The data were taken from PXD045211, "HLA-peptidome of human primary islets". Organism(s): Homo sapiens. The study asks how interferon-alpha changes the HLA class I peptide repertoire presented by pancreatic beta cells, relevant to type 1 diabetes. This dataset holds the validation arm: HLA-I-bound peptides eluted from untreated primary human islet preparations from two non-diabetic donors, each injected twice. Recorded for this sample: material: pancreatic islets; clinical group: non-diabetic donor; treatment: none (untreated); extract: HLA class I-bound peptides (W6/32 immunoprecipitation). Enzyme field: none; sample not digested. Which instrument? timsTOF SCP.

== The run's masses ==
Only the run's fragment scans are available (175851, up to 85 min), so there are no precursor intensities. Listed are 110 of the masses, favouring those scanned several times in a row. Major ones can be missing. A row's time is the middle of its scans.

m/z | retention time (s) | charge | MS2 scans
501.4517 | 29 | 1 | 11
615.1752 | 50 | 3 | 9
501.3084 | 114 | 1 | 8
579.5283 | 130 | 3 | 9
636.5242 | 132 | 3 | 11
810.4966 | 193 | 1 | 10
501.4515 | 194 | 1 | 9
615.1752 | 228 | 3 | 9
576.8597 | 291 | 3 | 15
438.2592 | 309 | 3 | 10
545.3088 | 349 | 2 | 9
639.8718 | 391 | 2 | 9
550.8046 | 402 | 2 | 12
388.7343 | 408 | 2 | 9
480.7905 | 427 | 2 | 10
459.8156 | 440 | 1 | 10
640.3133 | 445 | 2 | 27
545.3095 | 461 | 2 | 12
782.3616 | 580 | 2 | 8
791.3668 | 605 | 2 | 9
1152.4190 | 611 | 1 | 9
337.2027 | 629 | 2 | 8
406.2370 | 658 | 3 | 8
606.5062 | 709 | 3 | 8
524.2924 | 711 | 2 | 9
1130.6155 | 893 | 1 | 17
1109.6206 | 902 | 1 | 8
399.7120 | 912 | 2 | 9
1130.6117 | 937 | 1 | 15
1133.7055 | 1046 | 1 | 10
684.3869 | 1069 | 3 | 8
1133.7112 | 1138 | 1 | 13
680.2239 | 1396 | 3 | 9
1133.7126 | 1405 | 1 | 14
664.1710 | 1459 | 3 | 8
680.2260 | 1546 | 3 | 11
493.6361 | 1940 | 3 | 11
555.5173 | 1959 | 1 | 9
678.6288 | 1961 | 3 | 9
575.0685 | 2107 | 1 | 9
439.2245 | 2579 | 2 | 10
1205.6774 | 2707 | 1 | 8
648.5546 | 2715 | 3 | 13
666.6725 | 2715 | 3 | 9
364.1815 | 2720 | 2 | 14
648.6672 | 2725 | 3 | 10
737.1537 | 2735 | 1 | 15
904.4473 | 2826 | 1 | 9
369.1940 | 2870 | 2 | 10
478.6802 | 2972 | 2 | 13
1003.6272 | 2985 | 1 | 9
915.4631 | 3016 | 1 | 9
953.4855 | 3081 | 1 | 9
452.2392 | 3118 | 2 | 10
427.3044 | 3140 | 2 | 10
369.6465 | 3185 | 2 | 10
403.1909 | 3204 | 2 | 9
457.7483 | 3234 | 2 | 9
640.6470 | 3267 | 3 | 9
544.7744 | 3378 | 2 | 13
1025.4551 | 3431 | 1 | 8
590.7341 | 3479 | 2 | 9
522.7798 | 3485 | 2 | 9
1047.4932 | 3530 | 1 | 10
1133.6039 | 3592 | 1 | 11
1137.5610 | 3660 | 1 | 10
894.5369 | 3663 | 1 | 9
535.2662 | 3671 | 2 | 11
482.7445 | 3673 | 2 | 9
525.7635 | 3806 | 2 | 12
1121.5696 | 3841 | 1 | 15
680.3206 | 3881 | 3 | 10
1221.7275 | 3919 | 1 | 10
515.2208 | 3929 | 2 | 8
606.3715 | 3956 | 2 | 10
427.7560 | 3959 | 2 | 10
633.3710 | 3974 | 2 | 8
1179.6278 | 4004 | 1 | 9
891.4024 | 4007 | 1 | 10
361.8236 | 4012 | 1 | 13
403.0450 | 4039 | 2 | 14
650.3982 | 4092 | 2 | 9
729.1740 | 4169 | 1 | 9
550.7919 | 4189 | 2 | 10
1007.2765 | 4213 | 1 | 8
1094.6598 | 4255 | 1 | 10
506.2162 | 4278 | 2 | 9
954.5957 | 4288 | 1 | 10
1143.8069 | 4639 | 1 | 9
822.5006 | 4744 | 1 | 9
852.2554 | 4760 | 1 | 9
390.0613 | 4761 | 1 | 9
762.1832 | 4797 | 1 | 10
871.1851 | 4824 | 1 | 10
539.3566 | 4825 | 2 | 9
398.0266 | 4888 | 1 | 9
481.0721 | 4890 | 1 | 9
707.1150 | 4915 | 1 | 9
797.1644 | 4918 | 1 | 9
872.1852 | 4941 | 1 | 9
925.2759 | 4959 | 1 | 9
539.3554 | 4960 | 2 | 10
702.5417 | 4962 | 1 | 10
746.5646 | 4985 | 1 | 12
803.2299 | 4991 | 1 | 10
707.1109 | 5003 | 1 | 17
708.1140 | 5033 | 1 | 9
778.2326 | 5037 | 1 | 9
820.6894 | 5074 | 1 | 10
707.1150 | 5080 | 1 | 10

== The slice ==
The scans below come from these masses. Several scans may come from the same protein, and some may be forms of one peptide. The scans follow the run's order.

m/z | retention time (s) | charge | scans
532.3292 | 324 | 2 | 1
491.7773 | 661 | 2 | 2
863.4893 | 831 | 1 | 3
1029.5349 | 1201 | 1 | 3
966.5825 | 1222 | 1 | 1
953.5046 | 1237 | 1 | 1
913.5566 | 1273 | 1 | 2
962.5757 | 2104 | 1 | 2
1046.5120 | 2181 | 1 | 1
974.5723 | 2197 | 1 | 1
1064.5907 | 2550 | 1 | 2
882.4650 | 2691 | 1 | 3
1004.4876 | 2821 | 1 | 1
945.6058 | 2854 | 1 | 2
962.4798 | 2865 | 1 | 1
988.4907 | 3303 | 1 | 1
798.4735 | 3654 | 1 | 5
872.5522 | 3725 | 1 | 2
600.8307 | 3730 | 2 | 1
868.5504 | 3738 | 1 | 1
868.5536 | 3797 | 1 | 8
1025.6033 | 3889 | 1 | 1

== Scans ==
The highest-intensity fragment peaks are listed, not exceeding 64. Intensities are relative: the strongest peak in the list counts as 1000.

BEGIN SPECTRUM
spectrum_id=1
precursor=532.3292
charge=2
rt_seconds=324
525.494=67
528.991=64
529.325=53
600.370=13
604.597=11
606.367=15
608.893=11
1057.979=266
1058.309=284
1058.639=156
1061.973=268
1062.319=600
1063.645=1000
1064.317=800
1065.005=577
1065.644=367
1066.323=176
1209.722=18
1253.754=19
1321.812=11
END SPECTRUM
Peak labels: nothing assigned
Assignment: no confident match

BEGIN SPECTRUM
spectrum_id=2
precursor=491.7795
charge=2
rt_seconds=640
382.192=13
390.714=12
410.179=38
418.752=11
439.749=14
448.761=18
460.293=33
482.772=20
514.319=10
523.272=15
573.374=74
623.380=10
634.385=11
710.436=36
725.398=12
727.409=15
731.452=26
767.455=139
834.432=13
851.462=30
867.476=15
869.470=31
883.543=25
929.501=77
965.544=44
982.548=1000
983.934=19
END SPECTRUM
Peak labels: {"y4": 460.293, "y5": 573.374, "y6": 710.436, "y7": 767.455, "b4": 410.179, "b5": 523.272, "b7²⁺": 390.714, "b8": 851.462, "y8-NH3²⁺": 439.749, "b7-NH3²⁺": 382.192, "b8-NH3": 834.432, "precursor-H2O²⁺": 482.772, "precursor": 982.548}
Assignment: SQGHLTRAI, confident, 99%

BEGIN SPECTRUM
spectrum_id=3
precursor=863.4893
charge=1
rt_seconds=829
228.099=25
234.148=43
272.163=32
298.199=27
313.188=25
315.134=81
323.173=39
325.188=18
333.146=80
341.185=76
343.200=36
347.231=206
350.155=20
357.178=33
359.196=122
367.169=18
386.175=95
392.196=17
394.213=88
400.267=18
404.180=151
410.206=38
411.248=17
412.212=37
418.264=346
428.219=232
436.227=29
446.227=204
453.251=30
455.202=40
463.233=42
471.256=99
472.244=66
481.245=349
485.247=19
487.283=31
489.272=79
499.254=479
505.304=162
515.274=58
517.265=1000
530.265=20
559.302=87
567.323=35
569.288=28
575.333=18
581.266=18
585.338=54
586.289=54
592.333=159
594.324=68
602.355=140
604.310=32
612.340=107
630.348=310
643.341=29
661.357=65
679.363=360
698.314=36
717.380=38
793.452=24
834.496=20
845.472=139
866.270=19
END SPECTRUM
Peak labels: {"y2": 234.148, "y3": 347.231, "y4": 418.264, "y5": 505.304, "y6": 592.333, "y7": 679.363, "b3": 272.163, "b4": 359.196, "b5": 446.227, "b6": 517.265, "b7": 630.348, "b8": 717.380, "y5-H2O": 487.283, "y7-H2O": 661.357, "b4-H2O": 341.185, "b5-H2O": 428.219, "b6-H2O": 499.254, "b7-H2O": 612.340, "a6": 489.272, "a7": 602.355, "precursor-H2O": 845.472, "internal SSSA": 333.146}
Assignment: AISSSAISK, confident, 99%

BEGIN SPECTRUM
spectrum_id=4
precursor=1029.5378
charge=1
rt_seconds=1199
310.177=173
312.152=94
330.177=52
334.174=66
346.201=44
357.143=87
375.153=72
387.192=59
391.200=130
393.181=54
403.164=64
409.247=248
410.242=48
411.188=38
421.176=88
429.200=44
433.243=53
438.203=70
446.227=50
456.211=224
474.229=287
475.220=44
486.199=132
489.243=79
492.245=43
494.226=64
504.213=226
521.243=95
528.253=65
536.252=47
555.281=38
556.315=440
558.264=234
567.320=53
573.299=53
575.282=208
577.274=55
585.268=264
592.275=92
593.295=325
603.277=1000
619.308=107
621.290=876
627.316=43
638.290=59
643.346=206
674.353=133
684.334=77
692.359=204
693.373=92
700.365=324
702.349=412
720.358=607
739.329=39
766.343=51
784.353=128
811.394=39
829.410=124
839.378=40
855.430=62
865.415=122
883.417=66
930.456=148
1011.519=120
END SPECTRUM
Peak labels: {"y2": 310.177, "y3": 409.247, "y4": 556.315, "y5": 643.346, "y6": 700.365, "y7": 829.410, "y8": 930.456, "b4": 387.192, "b5": 474.229, "b6": 621.290, "b7": 720.358, "b8": 883.417, "y7-H2O": 811.394, "b5-H2O": 456.211, "b6-H2O": 603.277, "b7-H2O": 702.349, "b8-H2O": 865.415, "a5": 446.227, "a6": 593.295, "a7": 692.359, "a8": 855.430, "precursor-H2O": 1011.519, "internal SFV": 334.174, "internal TEGS": 375.153, "internal GSFV": 391.200, "internal EGSF": 421.176, "a7 isotope": 693.373}
Assignment: VTEGSFVYK, confident, 99%

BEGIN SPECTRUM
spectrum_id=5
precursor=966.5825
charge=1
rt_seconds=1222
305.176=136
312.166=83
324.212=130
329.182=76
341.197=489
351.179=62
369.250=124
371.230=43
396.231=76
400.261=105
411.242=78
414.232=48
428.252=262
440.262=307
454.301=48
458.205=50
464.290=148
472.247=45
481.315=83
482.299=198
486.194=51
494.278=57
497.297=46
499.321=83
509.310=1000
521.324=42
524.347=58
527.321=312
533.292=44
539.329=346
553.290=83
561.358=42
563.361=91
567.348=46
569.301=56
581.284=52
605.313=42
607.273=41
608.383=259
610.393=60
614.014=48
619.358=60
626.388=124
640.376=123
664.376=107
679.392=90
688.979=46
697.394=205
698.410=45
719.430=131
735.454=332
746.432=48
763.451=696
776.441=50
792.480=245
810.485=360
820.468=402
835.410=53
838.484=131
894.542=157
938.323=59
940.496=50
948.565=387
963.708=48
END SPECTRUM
Peak labels: {"y3": 341.197, "y4": 440.262, "y5": 539.329, "y6": 640.376, "y7": 697.394, "y8": 810.485, "b5": 428.252, "b6": 527.321, "b7": 626.388, "b8": 763.451, "b9": 820.468, "y7-H2O": 679.392, "y8-H2O": 792.480, "b6-H2O": 509.310, "b7-H2O": 608.383, "a5": 400.261, "a6": 499.321, "a8": 735.454, "precursor-H2O": 948.565, "internal VLGT": 371.230}
Assignment: GVLGTVVHGK, confident, 99%

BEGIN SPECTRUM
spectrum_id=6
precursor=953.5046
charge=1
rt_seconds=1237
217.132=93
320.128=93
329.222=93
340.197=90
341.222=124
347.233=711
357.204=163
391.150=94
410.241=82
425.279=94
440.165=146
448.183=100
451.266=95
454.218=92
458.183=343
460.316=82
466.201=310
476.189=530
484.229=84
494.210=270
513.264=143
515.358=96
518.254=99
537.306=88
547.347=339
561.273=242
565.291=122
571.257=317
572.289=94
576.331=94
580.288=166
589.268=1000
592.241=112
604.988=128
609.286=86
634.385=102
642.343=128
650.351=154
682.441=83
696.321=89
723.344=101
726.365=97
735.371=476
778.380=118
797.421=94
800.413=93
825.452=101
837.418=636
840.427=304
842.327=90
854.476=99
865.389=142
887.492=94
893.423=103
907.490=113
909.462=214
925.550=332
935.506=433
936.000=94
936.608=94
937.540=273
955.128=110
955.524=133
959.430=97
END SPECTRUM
Peak labels: {"y3": 347.233, "y4": 460.316, "y5": 547.347, "y6": 634.385, "b3": 320.128, "b5": 494.210, "b7": 735.371, "y3-H2O": 329.222, "b5-H2O": 476.189, "b6-H2O": 589.268, "a5": 466.201, "precursor-H2O": 935.506}
Assignment: TMSSSIKTV, confident, 99%

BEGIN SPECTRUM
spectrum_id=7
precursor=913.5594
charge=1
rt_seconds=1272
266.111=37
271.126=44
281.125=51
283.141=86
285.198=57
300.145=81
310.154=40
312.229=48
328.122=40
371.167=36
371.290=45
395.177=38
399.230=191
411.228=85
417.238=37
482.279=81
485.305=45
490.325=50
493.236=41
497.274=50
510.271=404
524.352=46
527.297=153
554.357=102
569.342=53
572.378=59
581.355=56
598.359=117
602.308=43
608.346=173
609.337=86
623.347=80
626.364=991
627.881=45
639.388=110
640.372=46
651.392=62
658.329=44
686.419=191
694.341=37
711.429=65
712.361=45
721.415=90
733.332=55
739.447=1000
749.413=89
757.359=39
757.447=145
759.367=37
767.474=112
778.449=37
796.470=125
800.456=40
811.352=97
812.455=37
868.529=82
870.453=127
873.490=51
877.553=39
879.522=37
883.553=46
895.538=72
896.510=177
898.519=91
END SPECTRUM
Peak labels: {"y6": 572.378, "y7": 686.419, "b5": 527.297, "b6": 626.364, "b7": 739.447, "b8": 796.470, "b5-NH3": 510.271, "b6-NH3": 609.337, "precursor-H2O": 895.538, "internal GKV": 285.198, "internal NGKV": 399.230}
Assignment: VQNGKVIGV, confident, 98%

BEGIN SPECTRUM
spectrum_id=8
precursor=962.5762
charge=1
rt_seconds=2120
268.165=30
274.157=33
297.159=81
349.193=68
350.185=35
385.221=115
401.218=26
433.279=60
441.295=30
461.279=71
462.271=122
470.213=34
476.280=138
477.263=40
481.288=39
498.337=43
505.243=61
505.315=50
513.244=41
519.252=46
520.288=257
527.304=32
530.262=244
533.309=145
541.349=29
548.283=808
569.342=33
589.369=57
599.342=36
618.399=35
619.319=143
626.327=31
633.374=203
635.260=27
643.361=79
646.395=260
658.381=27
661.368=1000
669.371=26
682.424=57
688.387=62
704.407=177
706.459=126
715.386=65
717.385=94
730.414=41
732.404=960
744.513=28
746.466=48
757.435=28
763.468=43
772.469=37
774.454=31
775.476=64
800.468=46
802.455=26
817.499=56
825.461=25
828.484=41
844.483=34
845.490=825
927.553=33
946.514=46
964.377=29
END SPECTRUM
Peak labels: {"y6": 706.459, "y7": 763.468, "b4": 385.221, "b5": 548.283, "b6": 661.368, "b7": 732.404, "b8": 845.490, "b6-H2O": 643.361, "b7-NH3": 715.386, "a5": 520.288, "a6": 633.374, "a7": 704.407, "a8": 817.499, "internal GKY": 349.193, "internal YIAI": 461.279, "internal GKYI": 462.271, "internal KYIA": 476.280}
Assignment: AQGKYIAIV, confident, 99%

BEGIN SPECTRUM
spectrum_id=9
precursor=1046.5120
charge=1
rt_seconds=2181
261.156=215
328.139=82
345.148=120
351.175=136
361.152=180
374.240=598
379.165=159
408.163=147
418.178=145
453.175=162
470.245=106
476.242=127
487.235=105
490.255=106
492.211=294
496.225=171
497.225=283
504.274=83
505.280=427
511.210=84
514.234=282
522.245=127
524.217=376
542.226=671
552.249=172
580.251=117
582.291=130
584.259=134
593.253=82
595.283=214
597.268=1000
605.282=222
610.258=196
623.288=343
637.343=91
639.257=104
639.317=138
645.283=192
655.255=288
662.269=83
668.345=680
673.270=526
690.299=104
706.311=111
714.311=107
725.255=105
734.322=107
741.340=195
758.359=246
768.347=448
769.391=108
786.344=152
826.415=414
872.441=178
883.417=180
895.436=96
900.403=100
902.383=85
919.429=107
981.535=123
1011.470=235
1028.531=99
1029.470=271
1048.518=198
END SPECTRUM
Peak labels: {"y2": 261.156, "y3": 374.240, "y4": 505.280, "y5": 668.345, "y6": 769.391, "y7": 826.415, "b4": 379.165, "b5": 542.226, "b6": 673.270, "b7": 786.344, "b8": 900.403, "b4-H2O": 361.152, "b5-H2O": 524.217, "b6-H2O": 655.255, "b7-H2O": 768.347, "a5": 514.234, "a7": 758.359, "precursor-NH3": 1029.470, "internal GTYM": 453.175, "internal YMLN": 522.245}
Assignment: YGGTYMLNK, confident, 99%

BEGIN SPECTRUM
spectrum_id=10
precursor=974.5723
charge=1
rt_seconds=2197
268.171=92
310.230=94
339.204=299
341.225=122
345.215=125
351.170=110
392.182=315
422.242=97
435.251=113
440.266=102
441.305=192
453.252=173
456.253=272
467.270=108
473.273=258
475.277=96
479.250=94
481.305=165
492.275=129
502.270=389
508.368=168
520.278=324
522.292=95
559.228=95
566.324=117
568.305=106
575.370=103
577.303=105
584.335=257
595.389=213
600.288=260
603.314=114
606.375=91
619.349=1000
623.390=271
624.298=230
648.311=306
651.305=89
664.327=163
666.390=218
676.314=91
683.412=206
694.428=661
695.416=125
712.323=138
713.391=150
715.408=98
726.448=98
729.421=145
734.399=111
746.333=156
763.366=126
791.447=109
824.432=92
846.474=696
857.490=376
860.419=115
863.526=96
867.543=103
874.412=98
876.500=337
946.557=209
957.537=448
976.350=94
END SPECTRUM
Peak labels: {"y5": 522.292, "y6": 619.349, "y8": 846.474, "b6": 623.390, "b7": 694.428, "b8": 857.490, "a6": 595.389, "precursor-NH3": 957.537, "internal PGI": 268.171, "internal PGIA": 339.204, "internal PGIAY": 502.270}
Assignment: KLNPGIAYV, confident, 99%

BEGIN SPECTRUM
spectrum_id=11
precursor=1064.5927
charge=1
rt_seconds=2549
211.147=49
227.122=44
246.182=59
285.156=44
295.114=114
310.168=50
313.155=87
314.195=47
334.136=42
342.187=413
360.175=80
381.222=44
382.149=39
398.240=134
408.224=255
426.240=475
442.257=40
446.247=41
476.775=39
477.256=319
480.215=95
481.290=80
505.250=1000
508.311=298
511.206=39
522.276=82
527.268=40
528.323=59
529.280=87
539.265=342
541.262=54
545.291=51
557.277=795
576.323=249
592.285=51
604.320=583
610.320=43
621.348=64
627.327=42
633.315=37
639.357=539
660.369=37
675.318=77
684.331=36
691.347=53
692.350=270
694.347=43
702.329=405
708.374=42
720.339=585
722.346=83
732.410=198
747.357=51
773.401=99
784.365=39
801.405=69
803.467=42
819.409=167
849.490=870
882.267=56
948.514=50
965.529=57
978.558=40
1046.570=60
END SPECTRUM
Peak labels: {"y2": 246.182, "y4": 508.311, "y5": 639.357, "y7": 849.490, "b3": 313.155, "b4": 426.240, "b5": 557.277, "b6": 720.339, "b7": 819.409, "b4-H2O": 408.224, "b5-H2O": 539.265, "b6-H2O": 702.329, "b7-H2O": 801.405, "a3": 285.156, "a4": 398.240, "a5": 529.280, "a6": 692.350, "precursor-H2O": 1046.570, "internal PL": 211.147, "internal MY": 295.114, "internal PLM": 342.187, "internal PLMY": 505.250, "internal MYVK": 522.276, "internal PLMYV": 604.320, "internal PLMYVK": 732.410}
Assignment: SQPLMYVKV, confident, 99%

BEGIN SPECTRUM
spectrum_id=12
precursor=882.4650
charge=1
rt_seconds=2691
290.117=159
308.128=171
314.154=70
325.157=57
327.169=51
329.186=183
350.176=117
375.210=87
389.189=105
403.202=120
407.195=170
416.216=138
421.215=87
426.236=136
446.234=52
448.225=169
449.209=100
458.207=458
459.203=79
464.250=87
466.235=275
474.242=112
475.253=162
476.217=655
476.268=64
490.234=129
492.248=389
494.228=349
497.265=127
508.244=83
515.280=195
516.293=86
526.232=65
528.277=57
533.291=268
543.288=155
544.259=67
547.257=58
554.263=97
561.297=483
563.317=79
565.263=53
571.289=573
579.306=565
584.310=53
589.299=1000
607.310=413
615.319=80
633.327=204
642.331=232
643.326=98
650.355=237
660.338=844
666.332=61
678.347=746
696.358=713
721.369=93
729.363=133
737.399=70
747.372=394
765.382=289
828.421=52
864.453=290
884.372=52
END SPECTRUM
Peak labels: {"y5": 476.268, "y6": 533.291, "y7": 696.358, "b3": 350.176, "b4": 407.195, "b5": 494.228, "b6": 607.310, "b7": 678.347, "b8": 765.382, "y6-H2O": 515.280, "b4-H2O": 389.189, "b5-H2O": 476.217, "b6-H2O": 589.299, "b7-H2O": 660.338, "b8-H2O": 747.372, "a5": 466.235, "a7": 650.355, "precursor-H2O": 864.453, "internal YGS-H2O": 290.117, "internal YGS": 308.128, "internal GSLA": 329.186, "internal YGSL": 421.215}
Assignment: SVYGSLASV, confident, 99%

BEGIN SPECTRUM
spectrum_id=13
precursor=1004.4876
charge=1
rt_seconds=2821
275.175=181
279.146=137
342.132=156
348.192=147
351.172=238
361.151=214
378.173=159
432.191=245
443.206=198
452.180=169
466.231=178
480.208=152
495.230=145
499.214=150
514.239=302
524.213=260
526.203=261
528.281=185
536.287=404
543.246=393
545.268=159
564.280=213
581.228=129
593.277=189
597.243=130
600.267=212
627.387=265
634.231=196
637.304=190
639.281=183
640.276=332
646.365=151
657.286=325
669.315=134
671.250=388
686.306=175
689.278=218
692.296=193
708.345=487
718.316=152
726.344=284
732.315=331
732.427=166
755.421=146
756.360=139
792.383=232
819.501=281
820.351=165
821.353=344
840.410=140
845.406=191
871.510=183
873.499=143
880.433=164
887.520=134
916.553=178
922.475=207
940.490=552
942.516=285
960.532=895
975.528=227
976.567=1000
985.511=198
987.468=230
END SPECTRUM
Peak labels: {"y4": 543.246, "y5": 600.267, "y6": 657.286, "y7": 820.351, "b3": 348.192, "b7": 726.344, "y6-H2O": 639.281, "y7-CH4SO": 756.360, "b6-H2O": 545.268}
Assignment: AIYGGTYM(ox)L, confident, 99%

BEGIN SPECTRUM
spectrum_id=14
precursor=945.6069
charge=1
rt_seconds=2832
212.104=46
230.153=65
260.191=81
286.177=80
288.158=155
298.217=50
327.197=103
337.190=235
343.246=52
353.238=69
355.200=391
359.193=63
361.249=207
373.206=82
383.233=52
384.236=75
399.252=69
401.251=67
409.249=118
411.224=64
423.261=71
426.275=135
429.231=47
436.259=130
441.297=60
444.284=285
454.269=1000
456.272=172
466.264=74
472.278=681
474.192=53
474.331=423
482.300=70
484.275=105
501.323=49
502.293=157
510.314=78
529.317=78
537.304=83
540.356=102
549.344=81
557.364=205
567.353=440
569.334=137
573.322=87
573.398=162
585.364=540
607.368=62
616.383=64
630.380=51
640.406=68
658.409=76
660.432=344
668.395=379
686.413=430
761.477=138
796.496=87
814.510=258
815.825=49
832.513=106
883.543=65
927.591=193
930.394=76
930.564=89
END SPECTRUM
Peak labels: {"y3": 361.249, "y4": 474.331, "y5": 573.398, "y6": 660.432, "y7": 761.477, "b3": 286.177, "b4": 373.206, "b5": 472.278, "b6": 585.364, "b7": 686.413, "b8": 814.510, "b4-H2O": 355.200, "b5-H2O": 454.269, "b6-H2O": 567.353, "b7-H2O": 668.395, "b8-H2O": 796.496, "a5": 444.284, "a6": 557.364, "a7": 658.409, "precursor-H2O": 927.591, "internal TK": 230.153, "internal TSV": 288.158}
Assignment: ALTSVLTKI, confident, 99%

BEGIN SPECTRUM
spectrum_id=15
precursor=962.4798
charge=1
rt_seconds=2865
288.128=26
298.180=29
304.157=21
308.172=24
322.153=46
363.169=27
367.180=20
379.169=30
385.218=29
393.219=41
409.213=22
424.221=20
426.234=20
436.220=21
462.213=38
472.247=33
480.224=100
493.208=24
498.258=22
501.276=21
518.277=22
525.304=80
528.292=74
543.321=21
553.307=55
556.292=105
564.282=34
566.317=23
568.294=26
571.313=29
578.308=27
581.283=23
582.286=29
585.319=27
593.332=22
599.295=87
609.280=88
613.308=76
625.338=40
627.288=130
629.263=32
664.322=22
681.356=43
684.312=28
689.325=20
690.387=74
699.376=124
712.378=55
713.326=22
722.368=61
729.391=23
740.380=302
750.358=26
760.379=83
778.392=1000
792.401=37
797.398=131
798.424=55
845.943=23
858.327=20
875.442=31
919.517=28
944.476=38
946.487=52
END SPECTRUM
Peak labels: {"y7": 778.392, "y8": 875.442, "b3": 322.153, "b4": 379.169, "b5": 480.224, "b6": 627.288, "b7": 740.380, "b8": 797.398, "y7-H2O": 760.379, "b5-H2O": 462.213, "b6-H2O": 609.280, "b7-H2O": 722.368, "a6": 599.295, "a7": 712.378, "precursor-H2O": 944.476}
Assignment: SPHGTFLGF, confident, 99%

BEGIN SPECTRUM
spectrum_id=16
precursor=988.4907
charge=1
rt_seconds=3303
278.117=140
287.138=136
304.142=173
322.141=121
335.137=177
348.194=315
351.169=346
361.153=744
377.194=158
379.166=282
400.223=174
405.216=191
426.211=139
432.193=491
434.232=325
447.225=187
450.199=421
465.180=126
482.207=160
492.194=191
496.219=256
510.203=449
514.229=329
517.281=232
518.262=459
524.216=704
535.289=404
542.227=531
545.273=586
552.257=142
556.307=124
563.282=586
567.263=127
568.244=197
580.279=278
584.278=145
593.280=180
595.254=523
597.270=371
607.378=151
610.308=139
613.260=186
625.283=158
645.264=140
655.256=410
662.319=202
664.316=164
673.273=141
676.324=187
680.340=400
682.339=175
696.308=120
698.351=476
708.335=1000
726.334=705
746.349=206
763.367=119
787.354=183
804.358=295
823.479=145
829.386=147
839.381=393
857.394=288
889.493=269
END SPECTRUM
Against scan 13, the neutral mass is about 16.00 Da lighter. Shared peaks include that scan's b3 and b7. Shifted by that mass: that scan's y5 to 584.278, y7 to 804.358.
Peak labels: {"y3": 426.211, "y5": 584.278, "y7": 804.358, "b3": 348.194, "b4": 405.216, "b6": 563.282, "b7": 726.334, "b8": 857.394, "b6-H2O": 545.273, "b7-H2O": 708.335, "b8-H2O": 839.381, "a6": 535.289, "a7": 698.351, "a8": 829.386, "internal YGG": 278.117, "internal GTY": 322.141, "internal YGGT": 379.166}
Assignment: AIYGGTYML, confident, 99%

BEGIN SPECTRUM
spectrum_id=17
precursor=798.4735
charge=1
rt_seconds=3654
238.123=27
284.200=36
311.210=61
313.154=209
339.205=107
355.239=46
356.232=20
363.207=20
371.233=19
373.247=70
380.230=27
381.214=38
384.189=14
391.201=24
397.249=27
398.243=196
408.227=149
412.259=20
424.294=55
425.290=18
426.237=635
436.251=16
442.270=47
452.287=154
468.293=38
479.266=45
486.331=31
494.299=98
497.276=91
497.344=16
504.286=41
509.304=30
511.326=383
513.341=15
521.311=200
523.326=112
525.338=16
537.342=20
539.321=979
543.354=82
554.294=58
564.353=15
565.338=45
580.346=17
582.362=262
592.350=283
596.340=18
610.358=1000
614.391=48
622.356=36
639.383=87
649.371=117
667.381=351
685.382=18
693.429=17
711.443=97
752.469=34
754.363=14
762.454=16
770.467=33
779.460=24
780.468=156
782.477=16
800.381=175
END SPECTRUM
Peak labels: {"y4": 373.247, "y5": 486.331, "y6": 543.354, "y7": 614.391, "y8": 711.443, "b4": 313.154, "b5": 426.237, "b6": 539.321, "b7": 610.358, "b8": 667.381, "y4-H2O": 355.239, "b5-H2O": 408.227, "b6-H2O": 521.311, "b7-H2O": 592.350, "b8-H2O": 649.371, "a5": 398.243, "a6": 511.326, "a7": 582.362, "a8": 639.383, "precursor-H2O": 780.468, "internal GLL": 284.200, "internal PAGL": 339.205, "internal PAGLL": 452.287, "internal PAGLLA": 523.326}
Assignment: SPAGLLAGL, confident, 99%

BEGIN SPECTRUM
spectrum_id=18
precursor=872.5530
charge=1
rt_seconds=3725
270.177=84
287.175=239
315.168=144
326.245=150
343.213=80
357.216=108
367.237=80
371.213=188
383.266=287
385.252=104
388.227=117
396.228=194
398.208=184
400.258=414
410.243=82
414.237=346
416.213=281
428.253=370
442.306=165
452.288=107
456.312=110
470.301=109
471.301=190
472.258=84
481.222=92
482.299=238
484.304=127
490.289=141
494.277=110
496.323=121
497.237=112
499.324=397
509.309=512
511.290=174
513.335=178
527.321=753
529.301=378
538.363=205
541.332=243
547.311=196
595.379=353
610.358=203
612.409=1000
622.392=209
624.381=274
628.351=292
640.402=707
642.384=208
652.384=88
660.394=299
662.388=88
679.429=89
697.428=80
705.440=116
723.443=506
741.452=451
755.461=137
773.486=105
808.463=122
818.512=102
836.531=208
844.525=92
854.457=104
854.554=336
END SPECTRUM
Peak labels: {"y5": 490.289, "y6": 547.311, "y7": 660.394, "y8": 773.486, "b3": 326.245, "b4": 383.266, "b5": 470.301, "b6": 527.321, "b7": 640.402, "b8": 741.452, "y4-H2O": 385.252, "y6-H2O": 529.301, "y7-H2O": 642.384, "y8-H2O": 755.461, "b5-H2O": 452.288, "b6-H2O": 509.309, "b7-H2O": 622.392, "b8-H2O": 723.443, "a5": 442.306, "a6": 499.324, "a7": 612.409, "internal LGSG": 315.168}
Assignment: VLLGSGLTI, confident, 99%

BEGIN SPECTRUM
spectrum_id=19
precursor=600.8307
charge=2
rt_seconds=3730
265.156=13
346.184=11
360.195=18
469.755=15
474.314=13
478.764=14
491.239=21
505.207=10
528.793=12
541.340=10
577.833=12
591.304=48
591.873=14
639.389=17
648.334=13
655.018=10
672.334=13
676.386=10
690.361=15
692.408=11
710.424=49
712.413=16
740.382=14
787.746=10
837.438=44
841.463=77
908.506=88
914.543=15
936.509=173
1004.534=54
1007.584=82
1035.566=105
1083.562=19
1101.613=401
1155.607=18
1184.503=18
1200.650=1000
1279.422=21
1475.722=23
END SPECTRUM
Peak labels: {"y2": 265.156, "y5": 639.389, "y6": 710.424, "y7": 841.463, "y8": 1004.534, "y9": 1101.613, "b3": 360.195, "b4": 491.239, "b6": 690.361, "b7": 837.438, "b8": 936.509, "b9": 1035.566, "a8": 908.506, "a9": 1007.584, "precursor": 1200.650, "internal KFVV": 474.314, "internal PYMAK": 591.304}
Assignment: VPYMAKFVVF, confident, 99%

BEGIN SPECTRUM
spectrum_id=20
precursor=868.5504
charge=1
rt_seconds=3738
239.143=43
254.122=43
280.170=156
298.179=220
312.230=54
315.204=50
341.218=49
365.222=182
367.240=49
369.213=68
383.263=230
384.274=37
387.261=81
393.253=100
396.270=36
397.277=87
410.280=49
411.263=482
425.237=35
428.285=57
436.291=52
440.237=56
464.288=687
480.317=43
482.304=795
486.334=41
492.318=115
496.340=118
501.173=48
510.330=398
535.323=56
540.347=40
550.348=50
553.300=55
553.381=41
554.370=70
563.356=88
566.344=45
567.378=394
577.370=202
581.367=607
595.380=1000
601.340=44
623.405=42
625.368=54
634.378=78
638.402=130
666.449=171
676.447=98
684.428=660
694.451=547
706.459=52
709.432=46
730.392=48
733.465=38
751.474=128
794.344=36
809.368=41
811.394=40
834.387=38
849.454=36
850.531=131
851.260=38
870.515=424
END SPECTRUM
Peak labels: {"y4": 387.261, "y5": 486.334, "y7": 684.428, "b5": 482.304, "b6": 595.380, "b7": 694.451, "b8": 751.474, "b4-H2O": 365.222, "b5-H2O": 464.288, "b6-H2O": 577.370, "b7-H2O": 676.447, "b8-H2O": 733.465, "a7": 666.449, "precursor-H2O": 850.531, "internal PTV-H2O": 280.170, "internal PTV": 298.179, "internal VLV": 312.230, "internal LPTV": 411.263, "internal PTVLV": 510.330}
Assignment: ALPTVLVGV, confident, 99%

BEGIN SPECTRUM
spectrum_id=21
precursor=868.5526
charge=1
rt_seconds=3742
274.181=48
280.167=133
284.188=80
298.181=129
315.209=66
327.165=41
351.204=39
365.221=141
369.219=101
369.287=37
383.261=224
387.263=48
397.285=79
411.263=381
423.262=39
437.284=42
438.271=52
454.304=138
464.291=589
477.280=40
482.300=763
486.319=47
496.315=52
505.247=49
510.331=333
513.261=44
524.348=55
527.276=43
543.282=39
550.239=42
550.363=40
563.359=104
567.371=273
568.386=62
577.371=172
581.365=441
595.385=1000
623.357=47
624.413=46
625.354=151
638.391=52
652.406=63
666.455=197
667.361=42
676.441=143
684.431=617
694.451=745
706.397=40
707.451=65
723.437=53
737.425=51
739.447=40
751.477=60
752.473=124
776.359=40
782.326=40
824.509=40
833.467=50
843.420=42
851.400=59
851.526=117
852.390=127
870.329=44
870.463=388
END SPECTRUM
The same precursor as scan 20 and at about the same time. Recurring here: that scan's b5, b6, b7, b8, y4 and y7.
Peak labels: {"y3": 274.181, "y4": 387.263, "y7": 684.431, "b5": 482.300, "b6": 595.385, "b7": 694.451, "b8": 751.477, "b4-H2O": 365.221, "b5-H2O": 464.291, "b6-H2O": 577.371, "b7-H2O": 676.441, "a5": 454.304, "a7": 666.455, "precursor-NH3": 851.526, "internal PTV-H2O": 280.167, "internal PTV": 298.181, "internal LPTV": 411.263, "internal PTVLV": 510.331}
Assignment: ALPTVLVGV, confident, 99%

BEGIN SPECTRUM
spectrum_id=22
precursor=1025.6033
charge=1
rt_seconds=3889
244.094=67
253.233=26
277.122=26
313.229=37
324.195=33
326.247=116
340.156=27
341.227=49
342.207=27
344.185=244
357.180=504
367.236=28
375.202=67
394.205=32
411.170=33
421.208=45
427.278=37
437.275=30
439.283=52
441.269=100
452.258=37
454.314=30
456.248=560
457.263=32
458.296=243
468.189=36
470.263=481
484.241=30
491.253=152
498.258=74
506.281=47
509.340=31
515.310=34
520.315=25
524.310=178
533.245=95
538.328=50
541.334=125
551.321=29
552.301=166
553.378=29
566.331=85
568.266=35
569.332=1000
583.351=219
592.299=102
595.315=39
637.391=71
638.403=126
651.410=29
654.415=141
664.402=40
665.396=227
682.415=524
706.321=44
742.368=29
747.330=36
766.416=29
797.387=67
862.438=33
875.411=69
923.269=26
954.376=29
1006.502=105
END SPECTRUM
Peak labels: {"y3": 344.185, "y4": 457.263, "b3": 342.207, "b4": 470.263, "b5": 569.332, "b6": 682.415, "y5-H2O": 538.328, "b4-H2O": 452.258, "b5-H2O": 551.321, "b5-NH3": 552.301, "b6-H2O": 664.402, "b6-NH3": 665.396, "a5": 541.334, "a6": 654.415, "internal VLI": 326.247, "internal IDQ": 357.180, "internal IDQV": 456.248}
Assignment: LIDQVLIPD, leaning, 80%; else VIIDQLPDL, doubtful, 10%; else NELLVLLPD, doubtful, 5%
More than one sequence is compatible with the scan.

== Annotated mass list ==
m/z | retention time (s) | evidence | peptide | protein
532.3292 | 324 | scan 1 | unknown | -
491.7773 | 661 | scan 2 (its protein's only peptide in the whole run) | SQGHLTRAI | ADAR (rests on one peptide)
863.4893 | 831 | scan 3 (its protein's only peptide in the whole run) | AISSSAISK | CPSF7 (rests on one peptide)
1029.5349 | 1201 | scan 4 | VTEGSFVYK | GDI2
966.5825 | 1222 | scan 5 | GVLGTVVHGK | MTCH2
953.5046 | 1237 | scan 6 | TMSSSIKTV | MACROH2A1
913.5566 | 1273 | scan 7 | VQNGKVIGV | GDI2
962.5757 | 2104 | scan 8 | AQGKYIAIV | GDI2
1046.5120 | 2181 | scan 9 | YGGTYMLNK | GDI2 (or a close relative)
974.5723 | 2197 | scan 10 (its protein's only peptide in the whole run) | KLNPGIAYV | TBC1D13 (rests on one peptide)
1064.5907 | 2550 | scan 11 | SQPLMYVKV | MTCH2
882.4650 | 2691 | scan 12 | SVYGSLASV | HMGCS1
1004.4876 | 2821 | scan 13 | AIYGGTYM(ox)L | GDI2 (or a close relative)
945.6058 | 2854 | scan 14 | ALTSVLTKI | ANK3
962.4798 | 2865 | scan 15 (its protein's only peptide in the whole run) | SPHGTFLGF | TNFSF13 (rests on one peptide)
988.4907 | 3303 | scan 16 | AIYGGTYML | GDI2 (or a close relative)
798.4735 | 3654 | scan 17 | SPAGLLAGL | NKX6-1
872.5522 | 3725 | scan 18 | VLLGSGLTI | MTCH2
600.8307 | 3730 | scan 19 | VPYMAKFVVF | ANK3 (or a close relative)
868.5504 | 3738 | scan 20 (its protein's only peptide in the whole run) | ALPTVLVGV | PLOD1 (rests on one peptide)
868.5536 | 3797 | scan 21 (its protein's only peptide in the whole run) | ALPTVLVGV | PLOD1 (rests on one peptide)
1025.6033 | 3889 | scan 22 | LIDQVLIPD (uncertain) | -

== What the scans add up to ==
- Scans 4, 7, 8, 9, 13 and 16: 5 peptides of Rab GDP dissociation inhibitor beta (GDI2, P50395). These scans cover residues 104-112, 243-253, 260-268 and 345-353 of its 445 residues. 2 of the peptides could also come from a close relative.
- Scans 5, 11 and 18: 3 peptides of Mitochondrial carrier homolog 2 (MTCH2, Q9Y6C9). These scans cover residues 8-16, 18-26 and 81-90 of its 303 residues.
- Scans 14 and 19: 2 peptides of Ankyrin-3 (ANK3, Q12955). These scans cover residues 1308-1317 and 4153-4161 of its 4377 residues. 1 of the peptides could also come from a close relative.